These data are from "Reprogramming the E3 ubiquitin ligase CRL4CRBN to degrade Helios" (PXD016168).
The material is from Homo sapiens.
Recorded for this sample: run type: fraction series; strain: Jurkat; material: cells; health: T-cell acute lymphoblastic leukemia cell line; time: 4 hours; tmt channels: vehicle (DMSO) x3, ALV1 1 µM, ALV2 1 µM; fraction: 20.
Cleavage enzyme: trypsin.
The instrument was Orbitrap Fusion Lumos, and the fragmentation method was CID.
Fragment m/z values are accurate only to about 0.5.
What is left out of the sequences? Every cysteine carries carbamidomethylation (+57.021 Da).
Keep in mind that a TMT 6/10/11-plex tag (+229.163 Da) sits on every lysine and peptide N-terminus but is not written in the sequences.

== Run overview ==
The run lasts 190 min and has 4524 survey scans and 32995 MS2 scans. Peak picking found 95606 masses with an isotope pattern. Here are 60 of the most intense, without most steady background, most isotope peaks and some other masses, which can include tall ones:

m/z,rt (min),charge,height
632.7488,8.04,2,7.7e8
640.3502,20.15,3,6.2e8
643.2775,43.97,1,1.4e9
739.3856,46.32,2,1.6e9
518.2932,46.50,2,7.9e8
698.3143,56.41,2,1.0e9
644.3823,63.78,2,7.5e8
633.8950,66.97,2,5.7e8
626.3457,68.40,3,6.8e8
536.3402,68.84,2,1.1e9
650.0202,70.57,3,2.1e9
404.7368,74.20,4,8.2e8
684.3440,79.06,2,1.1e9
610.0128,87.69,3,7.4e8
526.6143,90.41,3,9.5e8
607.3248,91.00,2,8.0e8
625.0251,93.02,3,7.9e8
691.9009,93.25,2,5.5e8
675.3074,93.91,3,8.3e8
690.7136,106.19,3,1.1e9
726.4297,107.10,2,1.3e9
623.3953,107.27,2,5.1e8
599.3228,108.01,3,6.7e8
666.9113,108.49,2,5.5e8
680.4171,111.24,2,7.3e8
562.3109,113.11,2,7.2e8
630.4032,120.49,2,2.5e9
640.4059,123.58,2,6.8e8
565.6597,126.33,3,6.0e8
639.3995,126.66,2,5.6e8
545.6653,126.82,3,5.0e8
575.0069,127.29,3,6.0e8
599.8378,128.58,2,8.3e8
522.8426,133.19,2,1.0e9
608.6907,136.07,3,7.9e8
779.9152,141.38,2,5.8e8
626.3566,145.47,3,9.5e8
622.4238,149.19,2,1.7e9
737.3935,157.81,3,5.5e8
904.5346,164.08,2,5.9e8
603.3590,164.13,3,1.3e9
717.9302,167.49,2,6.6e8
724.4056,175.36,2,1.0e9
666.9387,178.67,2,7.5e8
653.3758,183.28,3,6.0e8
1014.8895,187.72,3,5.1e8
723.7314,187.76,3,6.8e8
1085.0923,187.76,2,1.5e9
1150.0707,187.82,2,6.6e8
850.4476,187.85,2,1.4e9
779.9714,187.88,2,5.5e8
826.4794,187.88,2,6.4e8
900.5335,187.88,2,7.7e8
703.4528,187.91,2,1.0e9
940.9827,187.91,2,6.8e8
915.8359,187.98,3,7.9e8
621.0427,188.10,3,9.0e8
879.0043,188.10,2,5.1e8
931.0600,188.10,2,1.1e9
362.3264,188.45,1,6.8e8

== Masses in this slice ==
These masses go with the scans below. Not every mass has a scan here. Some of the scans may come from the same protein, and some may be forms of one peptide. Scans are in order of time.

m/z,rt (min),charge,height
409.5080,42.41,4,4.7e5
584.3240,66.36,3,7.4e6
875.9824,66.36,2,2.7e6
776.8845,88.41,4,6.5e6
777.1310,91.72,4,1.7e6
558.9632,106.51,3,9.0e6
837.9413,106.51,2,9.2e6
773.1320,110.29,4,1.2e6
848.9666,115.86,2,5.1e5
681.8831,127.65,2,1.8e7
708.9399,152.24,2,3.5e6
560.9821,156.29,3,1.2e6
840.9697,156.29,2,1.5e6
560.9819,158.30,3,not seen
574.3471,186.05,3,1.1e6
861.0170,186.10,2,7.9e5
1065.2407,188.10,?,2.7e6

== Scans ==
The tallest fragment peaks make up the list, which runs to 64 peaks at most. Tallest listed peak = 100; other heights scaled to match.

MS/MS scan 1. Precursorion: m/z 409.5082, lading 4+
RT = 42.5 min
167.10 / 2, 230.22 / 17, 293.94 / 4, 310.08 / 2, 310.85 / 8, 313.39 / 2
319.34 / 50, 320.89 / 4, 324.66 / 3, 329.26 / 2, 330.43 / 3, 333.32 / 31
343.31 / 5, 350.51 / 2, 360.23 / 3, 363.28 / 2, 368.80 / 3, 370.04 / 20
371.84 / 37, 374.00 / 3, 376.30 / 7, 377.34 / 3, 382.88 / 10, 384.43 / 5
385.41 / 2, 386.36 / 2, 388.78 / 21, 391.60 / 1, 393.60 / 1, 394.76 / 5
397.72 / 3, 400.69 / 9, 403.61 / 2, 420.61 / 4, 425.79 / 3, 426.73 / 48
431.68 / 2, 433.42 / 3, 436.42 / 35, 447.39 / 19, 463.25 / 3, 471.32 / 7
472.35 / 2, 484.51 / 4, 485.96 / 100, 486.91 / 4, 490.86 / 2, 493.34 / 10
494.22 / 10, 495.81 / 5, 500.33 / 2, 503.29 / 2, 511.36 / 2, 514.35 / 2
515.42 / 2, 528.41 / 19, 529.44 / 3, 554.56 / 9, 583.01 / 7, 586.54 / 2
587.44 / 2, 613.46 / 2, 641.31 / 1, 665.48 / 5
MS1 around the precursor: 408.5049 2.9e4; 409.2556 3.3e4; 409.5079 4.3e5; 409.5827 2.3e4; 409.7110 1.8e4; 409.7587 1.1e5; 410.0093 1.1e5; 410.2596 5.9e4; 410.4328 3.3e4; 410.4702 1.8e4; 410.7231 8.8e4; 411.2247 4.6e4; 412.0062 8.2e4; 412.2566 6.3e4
Labelled peaks:
y6++ 485.96
y4++ 371.84
y5++ 436.42
b4++ 333.32
y7+++ 370.04
b3 528.41
b6++ 447.39
b5++ 382.88
y7++ 554.56
y8++ 583.01
y1 376.30
b2 471.32
b7++ 495.81
b4 665.48
b1 343.31
b3 isotope 529.44
b3-NH3 511.36
y2-NH3 515.42
b2 isotope 472.35
Potential peptides: {"LQGHVEPLRK": "99%"}
Protein: E3 ubiquitin-protein ligase TRIM41 (TRIM41, Q8WV44)

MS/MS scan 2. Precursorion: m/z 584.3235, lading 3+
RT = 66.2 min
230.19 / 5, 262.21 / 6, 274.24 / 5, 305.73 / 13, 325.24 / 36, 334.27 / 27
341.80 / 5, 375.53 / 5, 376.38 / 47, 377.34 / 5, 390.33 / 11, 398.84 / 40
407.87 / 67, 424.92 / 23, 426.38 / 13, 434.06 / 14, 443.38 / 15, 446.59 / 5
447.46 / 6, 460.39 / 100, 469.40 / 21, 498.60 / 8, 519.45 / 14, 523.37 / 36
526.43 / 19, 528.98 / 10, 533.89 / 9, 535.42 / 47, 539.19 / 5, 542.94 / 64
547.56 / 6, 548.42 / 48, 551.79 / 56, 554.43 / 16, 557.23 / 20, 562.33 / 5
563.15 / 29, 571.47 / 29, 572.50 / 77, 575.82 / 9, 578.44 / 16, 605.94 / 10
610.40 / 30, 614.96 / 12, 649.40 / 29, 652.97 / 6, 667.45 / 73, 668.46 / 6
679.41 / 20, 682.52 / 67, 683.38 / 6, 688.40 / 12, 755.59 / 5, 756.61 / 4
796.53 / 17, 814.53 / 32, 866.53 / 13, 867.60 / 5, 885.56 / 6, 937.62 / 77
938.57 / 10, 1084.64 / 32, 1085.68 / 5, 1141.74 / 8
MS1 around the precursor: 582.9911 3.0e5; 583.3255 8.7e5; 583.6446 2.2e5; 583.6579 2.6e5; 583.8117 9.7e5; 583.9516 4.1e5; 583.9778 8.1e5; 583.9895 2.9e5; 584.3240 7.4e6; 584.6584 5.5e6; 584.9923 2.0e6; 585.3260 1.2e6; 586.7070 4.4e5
Labelled peaks:
b7-H2O++ 460.39
b7 937.62
y4 667.45
b4 682.52
y5++ 407.87
b8++ 542.94
y8++ 535.42
y1 376.38
y2 523.37
b8 1084.64
y5 814.53
y3 610.40
y4-H2O 649.40
b9++ 571.47
y4++ 334.27
b6-H2O++ 424.92
b7++ 469.40
b11-H2O++ 679.41
a3 526.43
y5-H2O 796.53
parent-H2O+++ 578.44
b3 554.43
y6++ 443.38
b6++ 434.06
b6 866.53
b2 426.38
y3++ 305.73
b11++ 688.40
b10++ 614.96
b5++ 390.33
b7 isotope 938.57
b10-H2O++ 605.94
b8-H2O++ 533.89
b9 1141.74
y2++ 262.21
y6 885.56
y4 isotope 668.46
b4 isotope 683.38
b9-H2O++ 562.33
b8 isotope 1085.68
y1 isotope 377.34
b4++ 341.80
b6 isotope 867.60
Potential peptides: {"PVQQPSAFGSM(ox)K": "99%"}
Protein: Glycogen synthase kinase-3 beta (GSK3B, P49841)

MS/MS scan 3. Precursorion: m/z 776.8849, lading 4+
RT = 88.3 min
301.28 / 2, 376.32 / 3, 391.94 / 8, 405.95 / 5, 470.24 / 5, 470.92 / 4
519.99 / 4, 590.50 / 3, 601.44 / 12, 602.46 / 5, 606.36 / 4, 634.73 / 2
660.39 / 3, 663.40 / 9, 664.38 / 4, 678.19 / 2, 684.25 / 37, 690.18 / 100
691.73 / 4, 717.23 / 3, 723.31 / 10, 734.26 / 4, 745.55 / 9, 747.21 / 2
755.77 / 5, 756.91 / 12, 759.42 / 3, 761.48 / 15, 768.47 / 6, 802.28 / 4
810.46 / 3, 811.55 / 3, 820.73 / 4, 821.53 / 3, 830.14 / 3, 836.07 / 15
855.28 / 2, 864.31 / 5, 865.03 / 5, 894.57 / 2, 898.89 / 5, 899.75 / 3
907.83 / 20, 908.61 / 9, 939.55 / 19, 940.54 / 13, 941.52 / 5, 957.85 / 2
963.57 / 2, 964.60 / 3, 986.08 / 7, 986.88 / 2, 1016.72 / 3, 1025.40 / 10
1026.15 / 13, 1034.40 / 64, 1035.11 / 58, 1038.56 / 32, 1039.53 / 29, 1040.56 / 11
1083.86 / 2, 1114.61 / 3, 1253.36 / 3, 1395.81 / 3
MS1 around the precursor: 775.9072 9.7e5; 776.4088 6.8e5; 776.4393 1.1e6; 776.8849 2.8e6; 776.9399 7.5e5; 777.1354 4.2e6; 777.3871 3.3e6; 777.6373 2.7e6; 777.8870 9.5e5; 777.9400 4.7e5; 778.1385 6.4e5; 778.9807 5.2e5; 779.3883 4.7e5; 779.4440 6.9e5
Labelled peaks:
y17++ 1034.40
b7 1038.56
y14++ 907.83
b6 939.55
b6 isotope 940.54
y3 601.44
b4 663.40
y3 isotope 602.46
b4 isotope 664.38
b3 606.36
b5 810.46
b17++ 1016.72
y1 376.32
y3++ 301.28
Potential peptides: {"QTM(ox)GFEVPGVSSEENGHSFHTPQK": "99%"}
Protein: HBS1-like protein (HBS1L, Q9Y450)

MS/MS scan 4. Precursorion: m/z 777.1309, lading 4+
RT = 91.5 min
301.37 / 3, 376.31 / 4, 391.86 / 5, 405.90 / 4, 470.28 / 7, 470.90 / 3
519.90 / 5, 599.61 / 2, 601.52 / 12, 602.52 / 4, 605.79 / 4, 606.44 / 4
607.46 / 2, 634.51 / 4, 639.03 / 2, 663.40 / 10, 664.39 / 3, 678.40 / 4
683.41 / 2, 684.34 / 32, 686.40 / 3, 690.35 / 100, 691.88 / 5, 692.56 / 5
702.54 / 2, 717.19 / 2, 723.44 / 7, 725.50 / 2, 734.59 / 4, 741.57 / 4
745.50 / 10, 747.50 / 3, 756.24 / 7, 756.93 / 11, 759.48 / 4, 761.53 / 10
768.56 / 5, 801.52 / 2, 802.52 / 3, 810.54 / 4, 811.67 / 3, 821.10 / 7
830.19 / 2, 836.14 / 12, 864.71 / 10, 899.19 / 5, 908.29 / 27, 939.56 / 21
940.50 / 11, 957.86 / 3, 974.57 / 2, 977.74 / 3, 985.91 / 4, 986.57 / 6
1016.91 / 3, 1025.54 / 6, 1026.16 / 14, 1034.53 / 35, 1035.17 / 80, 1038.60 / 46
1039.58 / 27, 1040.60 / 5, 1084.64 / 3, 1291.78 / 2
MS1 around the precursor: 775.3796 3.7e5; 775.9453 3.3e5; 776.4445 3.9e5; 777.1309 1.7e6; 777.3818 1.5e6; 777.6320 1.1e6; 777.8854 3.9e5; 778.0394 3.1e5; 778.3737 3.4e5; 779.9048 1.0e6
Relative to scan 3, this peptide measures about 0.98 Da heavier. The peaks in common include that scan's b5, b6, b7, y1, y3, y3++, y14++ and y17++.
Labelled peaks:
y17+++ 690.35
b7 1038.60
y17++ 1034.53
b7 isotope 1039.58
y14++ 908.29
b6 939.56
b21+++ 836.14
y3 601.52
b6 isotope 940.50
y13++ 864.71
b4 663.40
y12++ 821.10
b3 606.44
b5 810.54
y9++ 634.51
y3 isotope 602.52
y1 376.31
y3++ 301.37
b4 isotope 664.39
y4 702.54
b10 1291.78
b3 isotope 607.46
Potential peptides: {"QTM(ox)GFEVPGVSSEEN(deam)GHSFHTPQK": "95%"}
Protein: HBS1-like protein (HBS1L, Q9Y450)

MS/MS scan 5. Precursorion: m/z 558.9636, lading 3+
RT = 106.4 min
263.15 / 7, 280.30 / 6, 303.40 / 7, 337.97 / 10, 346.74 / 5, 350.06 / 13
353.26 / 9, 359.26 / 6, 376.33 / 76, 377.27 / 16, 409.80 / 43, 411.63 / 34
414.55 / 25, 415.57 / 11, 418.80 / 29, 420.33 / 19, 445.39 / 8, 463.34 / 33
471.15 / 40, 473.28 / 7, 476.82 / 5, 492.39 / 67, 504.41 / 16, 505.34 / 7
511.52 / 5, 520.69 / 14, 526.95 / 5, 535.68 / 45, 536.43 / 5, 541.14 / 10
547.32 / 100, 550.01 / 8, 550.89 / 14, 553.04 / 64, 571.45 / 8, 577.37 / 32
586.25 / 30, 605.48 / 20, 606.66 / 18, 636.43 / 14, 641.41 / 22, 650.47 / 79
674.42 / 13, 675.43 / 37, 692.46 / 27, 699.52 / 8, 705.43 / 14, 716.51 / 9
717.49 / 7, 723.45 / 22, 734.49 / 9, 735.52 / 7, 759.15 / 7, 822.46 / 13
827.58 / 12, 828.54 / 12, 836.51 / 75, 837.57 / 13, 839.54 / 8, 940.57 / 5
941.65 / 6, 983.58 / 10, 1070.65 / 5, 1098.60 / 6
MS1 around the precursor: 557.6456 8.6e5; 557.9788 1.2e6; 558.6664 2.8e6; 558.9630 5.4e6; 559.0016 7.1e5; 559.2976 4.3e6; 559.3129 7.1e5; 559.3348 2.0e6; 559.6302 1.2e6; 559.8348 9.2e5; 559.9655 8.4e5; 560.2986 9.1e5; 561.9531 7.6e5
Labelled peaks:
b10++ 650.47
y1 376.33
b6 836.51
b7++ 492.39
parent-H2O+++ 553.04
b6-H2O++ 409.80
y4-NH3 675.43
y2 463.34
y3 577.37
b6++ 418.80
y4 692.46
b5 723.45
b10-H2O++ 641.41
y5++ 420.33
y1 isotope 377.27
b5-H2O 705.43
y7++ 520.69
b4 636.43
b6 isotope 837.57
y4-H2O 674.42
y5-NH3 822.46
b7 983.58
b5-H2O++ 353.26
y2-H2O or a3 445.39
y5 839.54
b8++ 550.01
b3 473.28
b8 1098.60
y1-NH3 359.26
y7-H2O++ 511.52
y4++ 346.74
y6++ 476.82
Potential peptides: {"DGAYSLFDNSK": "99%"}
Protein: Mediator of RNA polymerase II transcription subunit 14 (MED14, O60244)

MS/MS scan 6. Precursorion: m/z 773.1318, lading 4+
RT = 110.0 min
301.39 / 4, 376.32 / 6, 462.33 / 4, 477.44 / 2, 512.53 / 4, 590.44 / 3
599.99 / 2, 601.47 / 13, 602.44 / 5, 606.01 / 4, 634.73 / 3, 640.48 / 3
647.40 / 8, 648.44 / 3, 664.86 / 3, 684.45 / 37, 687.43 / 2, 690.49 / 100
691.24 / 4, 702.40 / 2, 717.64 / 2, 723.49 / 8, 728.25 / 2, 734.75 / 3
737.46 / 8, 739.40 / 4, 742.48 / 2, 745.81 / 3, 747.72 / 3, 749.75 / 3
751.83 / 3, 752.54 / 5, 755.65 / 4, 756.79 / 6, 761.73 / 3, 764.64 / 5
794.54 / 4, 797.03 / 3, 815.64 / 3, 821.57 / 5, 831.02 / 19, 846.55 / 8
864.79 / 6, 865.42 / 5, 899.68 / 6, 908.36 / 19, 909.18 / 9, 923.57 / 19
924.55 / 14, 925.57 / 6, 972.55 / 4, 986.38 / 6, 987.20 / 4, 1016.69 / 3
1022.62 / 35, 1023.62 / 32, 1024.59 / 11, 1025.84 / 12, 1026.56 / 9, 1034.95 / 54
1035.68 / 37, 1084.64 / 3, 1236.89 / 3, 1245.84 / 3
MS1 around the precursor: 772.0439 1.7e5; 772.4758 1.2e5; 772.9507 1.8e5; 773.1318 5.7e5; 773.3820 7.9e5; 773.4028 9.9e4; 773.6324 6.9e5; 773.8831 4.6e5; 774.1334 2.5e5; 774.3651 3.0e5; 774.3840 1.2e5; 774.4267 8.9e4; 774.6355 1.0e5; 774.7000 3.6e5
Against scan 4, the neutral mass is about 16.00 Da lighter. Shared peaks include scan 4's y1, y3, y4, y14++, y17++ and y17+++. Shifted by that mass: that scan's b3 to 590.44, b4 to 647.40, b5 to 794.54, b6 to 923.57, b7 to 1022.62.
Labelled peaks:
y17+++ 690.49
y17++ 1034.95
y4-H2O or y17-H2O+++ 684.45
b7 1022.62
y14++ 908.36
b6 923.57
b6 isotope 924.55
y3 601.47
y17-H2O++ 1025.84
b4 647.40
y1 376.32
y3 isotope 602.44
b5 794.54
b3 590.44
b4 isotope 648.44
y4 702.40
Potential peptides: {"QTMGFEVPGVSSEEN(deam)GHSFHTPQK": "70%"}
Protein: HBS1-like protein (HBS1L, Q9Y450), if the peptide is right

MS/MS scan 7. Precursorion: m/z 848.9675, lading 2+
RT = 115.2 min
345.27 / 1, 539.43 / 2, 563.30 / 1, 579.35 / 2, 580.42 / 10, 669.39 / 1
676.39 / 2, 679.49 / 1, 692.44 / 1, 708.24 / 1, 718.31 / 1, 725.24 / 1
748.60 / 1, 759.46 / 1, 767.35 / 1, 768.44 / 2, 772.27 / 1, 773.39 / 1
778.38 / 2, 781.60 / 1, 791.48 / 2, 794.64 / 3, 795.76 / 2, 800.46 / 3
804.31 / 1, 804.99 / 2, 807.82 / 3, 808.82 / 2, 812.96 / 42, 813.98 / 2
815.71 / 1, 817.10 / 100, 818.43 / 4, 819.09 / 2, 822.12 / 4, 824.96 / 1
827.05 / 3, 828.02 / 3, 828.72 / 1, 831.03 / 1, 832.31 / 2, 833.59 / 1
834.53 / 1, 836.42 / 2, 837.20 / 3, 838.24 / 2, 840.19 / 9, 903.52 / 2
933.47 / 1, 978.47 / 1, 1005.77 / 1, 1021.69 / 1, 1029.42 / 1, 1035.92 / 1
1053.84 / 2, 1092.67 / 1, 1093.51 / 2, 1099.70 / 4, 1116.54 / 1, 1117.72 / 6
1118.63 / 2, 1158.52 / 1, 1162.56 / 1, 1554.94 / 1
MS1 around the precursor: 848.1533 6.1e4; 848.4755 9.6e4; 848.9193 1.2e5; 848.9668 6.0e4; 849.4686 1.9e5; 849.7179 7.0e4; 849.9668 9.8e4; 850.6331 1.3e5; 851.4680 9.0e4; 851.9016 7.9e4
Labelled peaks:
y6 580.42
parent-H2O++ 840.19
b8 1117.72
b8-H2O 1099.70
y8 794.64
b13++ 791.48
b8 isotope 1118.63
y8 isotope 795.76
Potential peptides: {"DLM(ox)ANLTLPPGGRP": "90%"}
Protein: Mediator of RNA polymerase II transcription subunit 14 (MED14, O60244)

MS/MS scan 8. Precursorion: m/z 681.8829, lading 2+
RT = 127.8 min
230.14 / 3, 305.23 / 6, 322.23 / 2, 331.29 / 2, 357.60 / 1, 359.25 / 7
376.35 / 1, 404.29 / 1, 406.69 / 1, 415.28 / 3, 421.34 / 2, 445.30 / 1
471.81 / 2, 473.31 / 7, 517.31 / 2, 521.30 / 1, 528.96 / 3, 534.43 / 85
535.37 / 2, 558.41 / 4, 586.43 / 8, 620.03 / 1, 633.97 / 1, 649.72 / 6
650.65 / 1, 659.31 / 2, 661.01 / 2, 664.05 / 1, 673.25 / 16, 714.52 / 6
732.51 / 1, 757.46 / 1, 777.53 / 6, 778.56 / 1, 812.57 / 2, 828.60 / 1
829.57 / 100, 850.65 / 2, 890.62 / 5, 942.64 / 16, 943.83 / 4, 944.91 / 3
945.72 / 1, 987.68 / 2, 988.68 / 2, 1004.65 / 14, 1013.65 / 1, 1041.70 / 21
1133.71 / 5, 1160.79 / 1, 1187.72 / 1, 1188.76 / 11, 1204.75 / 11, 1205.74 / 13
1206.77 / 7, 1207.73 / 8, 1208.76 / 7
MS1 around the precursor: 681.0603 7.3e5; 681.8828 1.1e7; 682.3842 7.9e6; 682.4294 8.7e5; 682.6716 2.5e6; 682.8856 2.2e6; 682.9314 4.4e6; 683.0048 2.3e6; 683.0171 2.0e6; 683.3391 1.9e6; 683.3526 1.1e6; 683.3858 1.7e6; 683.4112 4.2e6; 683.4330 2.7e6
Labelled peaks:
b5 829.57
y4 534.43
b7 1041.70
b6 942.64
parent-H2O++ 673.25
y8 1004.65
b8 1188.76
b3 586.43
b2 473.31
b1 359.25
b4 714.52
y2-NH3 305.23
y6 777.53
y7 890.62
b6 isotope 943.83
a3 558.41
a1 331.29
y4 isotope 535.37
y3 421.34
b5-NH3 812.57
y6 isotope 778.56
Potential peptides: {"ENIQDLVFR": "99%"}
Protein: Mediator of RNA polymerase II transcription subunit 14 (MED14, O60244)

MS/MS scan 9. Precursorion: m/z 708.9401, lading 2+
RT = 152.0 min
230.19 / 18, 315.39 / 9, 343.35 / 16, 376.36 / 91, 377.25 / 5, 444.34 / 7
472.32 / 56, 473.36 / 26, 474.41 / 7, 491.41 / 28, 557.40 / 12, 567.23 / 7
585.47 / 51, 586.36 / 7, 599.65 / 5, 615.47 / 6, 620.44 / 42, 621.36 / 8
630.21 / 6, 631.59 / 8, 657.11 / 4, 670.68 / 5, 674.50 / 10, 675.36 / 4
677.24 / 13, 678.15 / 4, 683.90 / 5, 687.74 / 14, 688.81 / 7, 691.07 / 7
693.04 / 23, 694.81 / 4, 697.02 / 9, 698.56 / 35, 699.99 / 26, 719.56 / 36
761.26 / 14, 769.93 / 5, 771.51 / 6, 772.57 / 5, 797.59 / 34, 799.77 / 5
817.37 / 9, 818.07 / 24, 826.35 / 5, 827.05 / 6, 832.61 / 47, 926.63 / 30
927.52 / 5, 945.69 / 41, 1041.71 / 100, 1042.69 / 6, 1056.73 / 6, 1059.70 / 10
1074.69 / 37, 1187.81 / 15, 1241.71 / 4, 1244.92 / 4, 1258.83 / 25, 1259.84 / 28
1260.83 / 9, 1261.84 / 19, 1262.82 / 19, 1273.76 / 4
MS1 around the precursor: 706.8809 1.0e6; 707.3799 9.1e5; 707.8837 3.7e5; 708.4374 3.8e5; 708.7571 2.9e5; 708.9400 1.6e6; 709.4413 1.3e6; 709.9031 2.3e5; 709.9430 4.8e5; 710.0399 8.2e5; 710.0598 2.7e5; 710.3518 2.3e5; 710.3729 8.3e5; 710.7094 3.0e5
Labelled peaks:
b7 1041.71
y1 376.36
b2 472.32
b3 585.47
y5 832.61
y3 620.44
y6 945.69
y7 1074.69
y4 719.56
b4 698.56
b5 797.59
b6 926.63
y2 491.41
parent-H2O++ 699.99
b1 343.35
a3 557.40
a1 315.39
y3 isotope 621.36
b3 isotope 586.36
a2 444.34
y7-H2O 1056.73
b7 isotope 1042.69
y1 isotope 377.25
b6 isotope 927.52
Potential peptides: {"LEILVEDK": "99%"}
Protein: Mediator of RNA polymerase II transcription subunit 14 (MED14, O60244)

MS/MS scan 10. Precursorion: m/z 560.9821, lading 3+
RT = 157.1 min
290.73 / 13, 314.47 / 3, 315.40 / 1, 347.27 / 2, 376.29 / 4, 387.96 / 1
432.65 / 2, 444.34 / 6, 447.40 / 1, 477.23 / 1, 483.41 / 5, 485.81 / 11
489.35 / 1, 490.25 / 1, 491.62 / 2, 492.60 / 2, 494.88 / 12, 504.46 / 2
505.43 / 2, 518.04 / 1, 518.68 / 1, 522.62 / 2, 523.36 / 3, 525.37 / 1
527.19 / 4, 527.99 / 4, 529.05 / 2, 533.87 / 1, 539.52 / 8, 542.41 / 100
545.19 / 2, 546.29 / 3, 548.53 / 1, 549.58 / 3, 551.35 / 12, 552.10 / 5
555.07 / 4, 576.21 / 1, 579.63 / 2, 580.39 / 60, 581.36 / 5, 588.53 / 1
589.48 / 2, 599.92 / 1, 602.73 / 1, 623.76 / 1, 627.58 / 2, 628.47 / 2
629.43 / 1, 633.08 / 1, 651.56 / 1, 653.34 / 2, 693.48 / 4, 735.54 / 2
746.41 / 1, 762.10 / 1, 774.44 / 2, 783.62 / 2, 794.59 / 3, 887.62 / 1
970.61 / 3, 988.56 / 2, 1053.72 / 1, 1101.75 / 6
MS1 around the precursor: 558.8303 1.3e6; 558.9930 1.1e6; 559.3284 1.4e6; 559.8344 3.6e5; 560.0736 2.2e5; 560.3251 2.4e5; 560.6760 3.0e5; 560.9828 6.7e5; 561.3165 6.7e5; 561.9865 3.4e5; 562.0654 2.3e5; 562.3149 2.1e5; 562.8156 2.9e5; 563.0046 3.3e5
Compared with scan 7, the neutral mass is about 16.00 Da lighter. Shared peaks include scan 7's y6 and y8. Shifted by that mass: scan 7's b8 to 1101.75.
Labelled peaks:
b8-H2O++ 542.41
y6 580.39
y6++ 290.73
b7++ 494.88
b8++ 551.35
b7-H2O++ 485.81
b8 1101.75
y6 isotope 581.36
y5 483.41
y7 693.48
parent-H2O+++ 555.07
b7-H2O 970.61
y8 794.59
b5 774.44
b3 589.48
Potential peptides: {"DLMANLTLPPGGRP": "99%"}
Protein: Mediator of RNA polymerase II transcription subunit 14 (MED14, O60244)

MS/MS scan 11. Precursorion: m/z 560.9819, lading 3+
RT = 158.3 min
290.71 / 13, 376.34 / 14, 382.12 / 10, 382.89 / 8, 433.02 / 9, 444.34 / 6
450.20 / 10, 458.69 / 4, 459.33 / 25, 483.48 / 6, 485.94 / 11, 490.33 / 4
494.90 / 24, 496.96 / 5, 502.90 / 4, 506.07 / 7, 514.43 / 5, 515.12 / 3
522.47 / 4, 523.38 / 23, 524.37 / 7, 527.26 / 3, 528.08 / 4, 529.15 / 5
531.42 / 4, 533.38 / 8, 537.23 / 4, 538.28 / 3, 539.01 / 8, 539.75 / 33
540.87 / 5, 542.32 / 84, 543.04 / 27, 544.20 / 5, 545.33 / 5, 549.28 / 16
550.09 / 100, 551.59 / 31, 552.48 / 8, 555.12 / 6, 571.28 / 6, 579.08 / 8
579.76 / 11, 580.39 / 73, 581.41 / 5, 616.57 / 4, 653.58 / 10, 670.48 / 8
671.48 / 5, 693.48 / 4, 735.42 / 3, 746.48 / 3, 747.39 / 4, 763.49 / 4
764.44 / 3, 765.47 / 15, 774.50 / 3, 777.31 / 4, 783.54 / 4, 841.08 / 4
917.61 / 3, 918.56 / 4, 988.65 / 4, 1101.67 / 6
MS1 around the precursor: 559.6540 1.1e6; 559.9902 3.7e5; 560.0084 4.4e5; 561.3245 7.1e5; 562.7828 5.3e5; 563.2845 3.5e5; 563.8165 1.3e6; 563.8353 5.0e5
The same precursor as scan 10. Recurring here: scan 10's b7++, b8, b8++, y6, y6++ and y7.
Labelled peaks:
b8-H2O++ 542.32
y6 580.39
b8++ 551.59
b7++ 494.90
y6++ 290.71
b7-H2O++ 485.94
b3-H2O 571.28
b8 1101.67
y6 isotope 581.41
y7 693.48
b7 988.65
b13++ 783.54
Potential peptides: {"DLMANLTLPPGGRP": "90%"}
Protein: Mediator of RNA polymerase II transcription subunit 14 (MED14, O60244)

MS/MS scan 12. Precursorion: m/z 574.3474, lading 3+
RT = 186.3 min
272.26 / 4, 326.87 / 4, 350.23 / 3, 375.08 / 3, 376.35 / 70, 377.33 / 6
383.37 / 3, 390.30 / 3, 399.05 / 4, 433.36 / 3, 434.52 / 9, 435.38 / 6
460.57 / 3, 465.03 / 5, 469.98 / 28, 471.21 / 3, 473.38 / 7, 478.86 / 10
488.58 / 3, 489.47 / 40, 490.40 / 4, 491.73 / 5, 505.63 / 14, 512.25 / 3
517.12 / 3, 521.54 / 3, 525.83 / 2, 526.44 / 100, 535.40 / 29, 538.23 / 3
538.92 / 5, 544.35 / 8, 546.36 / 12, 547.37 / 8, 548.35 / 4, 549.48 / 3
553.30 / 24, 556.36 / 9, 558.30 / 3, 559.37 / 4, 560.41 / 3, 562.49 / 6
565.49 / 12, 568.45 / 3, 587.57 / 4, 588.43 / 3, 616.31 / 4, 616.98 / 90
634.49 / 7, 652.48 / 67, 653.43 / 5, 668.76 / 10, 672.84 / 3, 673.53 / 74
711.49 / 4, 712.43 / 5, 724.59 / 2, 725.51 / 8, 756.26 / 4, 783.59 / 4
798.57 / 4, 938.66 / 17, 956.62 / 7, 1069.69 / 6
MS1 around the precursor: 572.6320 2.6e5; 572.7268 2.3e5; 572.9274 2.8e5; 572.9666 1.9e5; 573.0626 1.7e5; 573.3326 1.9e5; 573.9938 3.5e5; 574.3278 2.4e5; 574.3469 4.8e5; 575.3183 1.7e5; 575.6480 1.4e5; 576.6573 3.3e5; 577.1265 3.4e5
Labelled peaks:
b8-H2O++ or b3-H2O 526.44
b9++ 616.98
b10++ 673.53
y1 376.35
y3 652.48
y2 489.47
b8++ 535.40
b7-H2O++ 469.98
b7-H2O 938.66
b7++ 478.86
b3 544.35
b7 956.62
y3-H2O 634.49
b8 1069.69
y1 isotope 377.33
y3 isotope 653.43
y2 isotope 490.40
Potential peptides: {"SNIPDLSIYLK": "99%"}
Protein: E3 ubiquitin-protein ligase CBL-B (CBLB, Q13191)

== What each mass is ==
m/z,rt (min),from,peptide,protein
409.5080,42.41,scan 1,LQGHVEPLRK,TRIM41
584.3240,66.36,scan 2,PVQQPSAFGSM(ox)K,GSK3B
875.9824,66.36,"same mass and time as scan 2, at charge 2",PVQQPSAFGSM(ox)K,GSK3B
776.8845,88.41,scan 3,QTM(ox)GFEVPGVSSEENGHSFHTPQK,HBS1L
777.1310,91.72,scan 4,QTM(ox)GFEVPGVSSEEN(deam)GHSFHTPQK,HBS1L
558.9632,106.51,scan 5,DGAYSLFDNSK,MED14
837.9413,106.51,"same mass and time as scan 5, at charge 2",DGAYSLFDNSK,MED14
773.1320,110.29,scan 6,QTMGFEVPGVSSEEN(deam)GHSFHTPQK (uncertain),"HBS1L, if the peptide is right"
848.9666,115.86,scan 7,DLM(ox)ANLTLPPGGRP,MED14
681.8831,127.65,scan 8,ENIQDLVFR,MED14
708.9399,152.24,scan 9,LEILVEDK,MED14
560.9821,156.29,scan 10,DLMANLTLPPGGRP,MED14
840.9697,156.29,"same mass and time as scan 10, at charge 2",DLMANLTLPPGGRP,MED14
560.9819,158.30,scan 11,DLMANLTLPPGGRP,MED14
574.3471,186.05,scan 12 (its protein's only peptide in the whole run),SNIPDLSIYLK,CBLB (rests on one peptide)
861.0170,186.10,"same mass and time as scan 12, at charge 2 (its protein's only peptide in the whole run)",SNIPDLSIYLK,CBLB (rests on one peptide)
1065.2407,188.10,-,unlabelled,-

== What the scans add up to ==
- Scans 5, 7, 8, 9, 10 and 11: 4 peptides of Mediator of RNA polymerase II transcription subunit 14 (MED14, O60244). These scans cover residues 250-257, 593-601, 938-948 and 1441-1454 of its 1454 residues.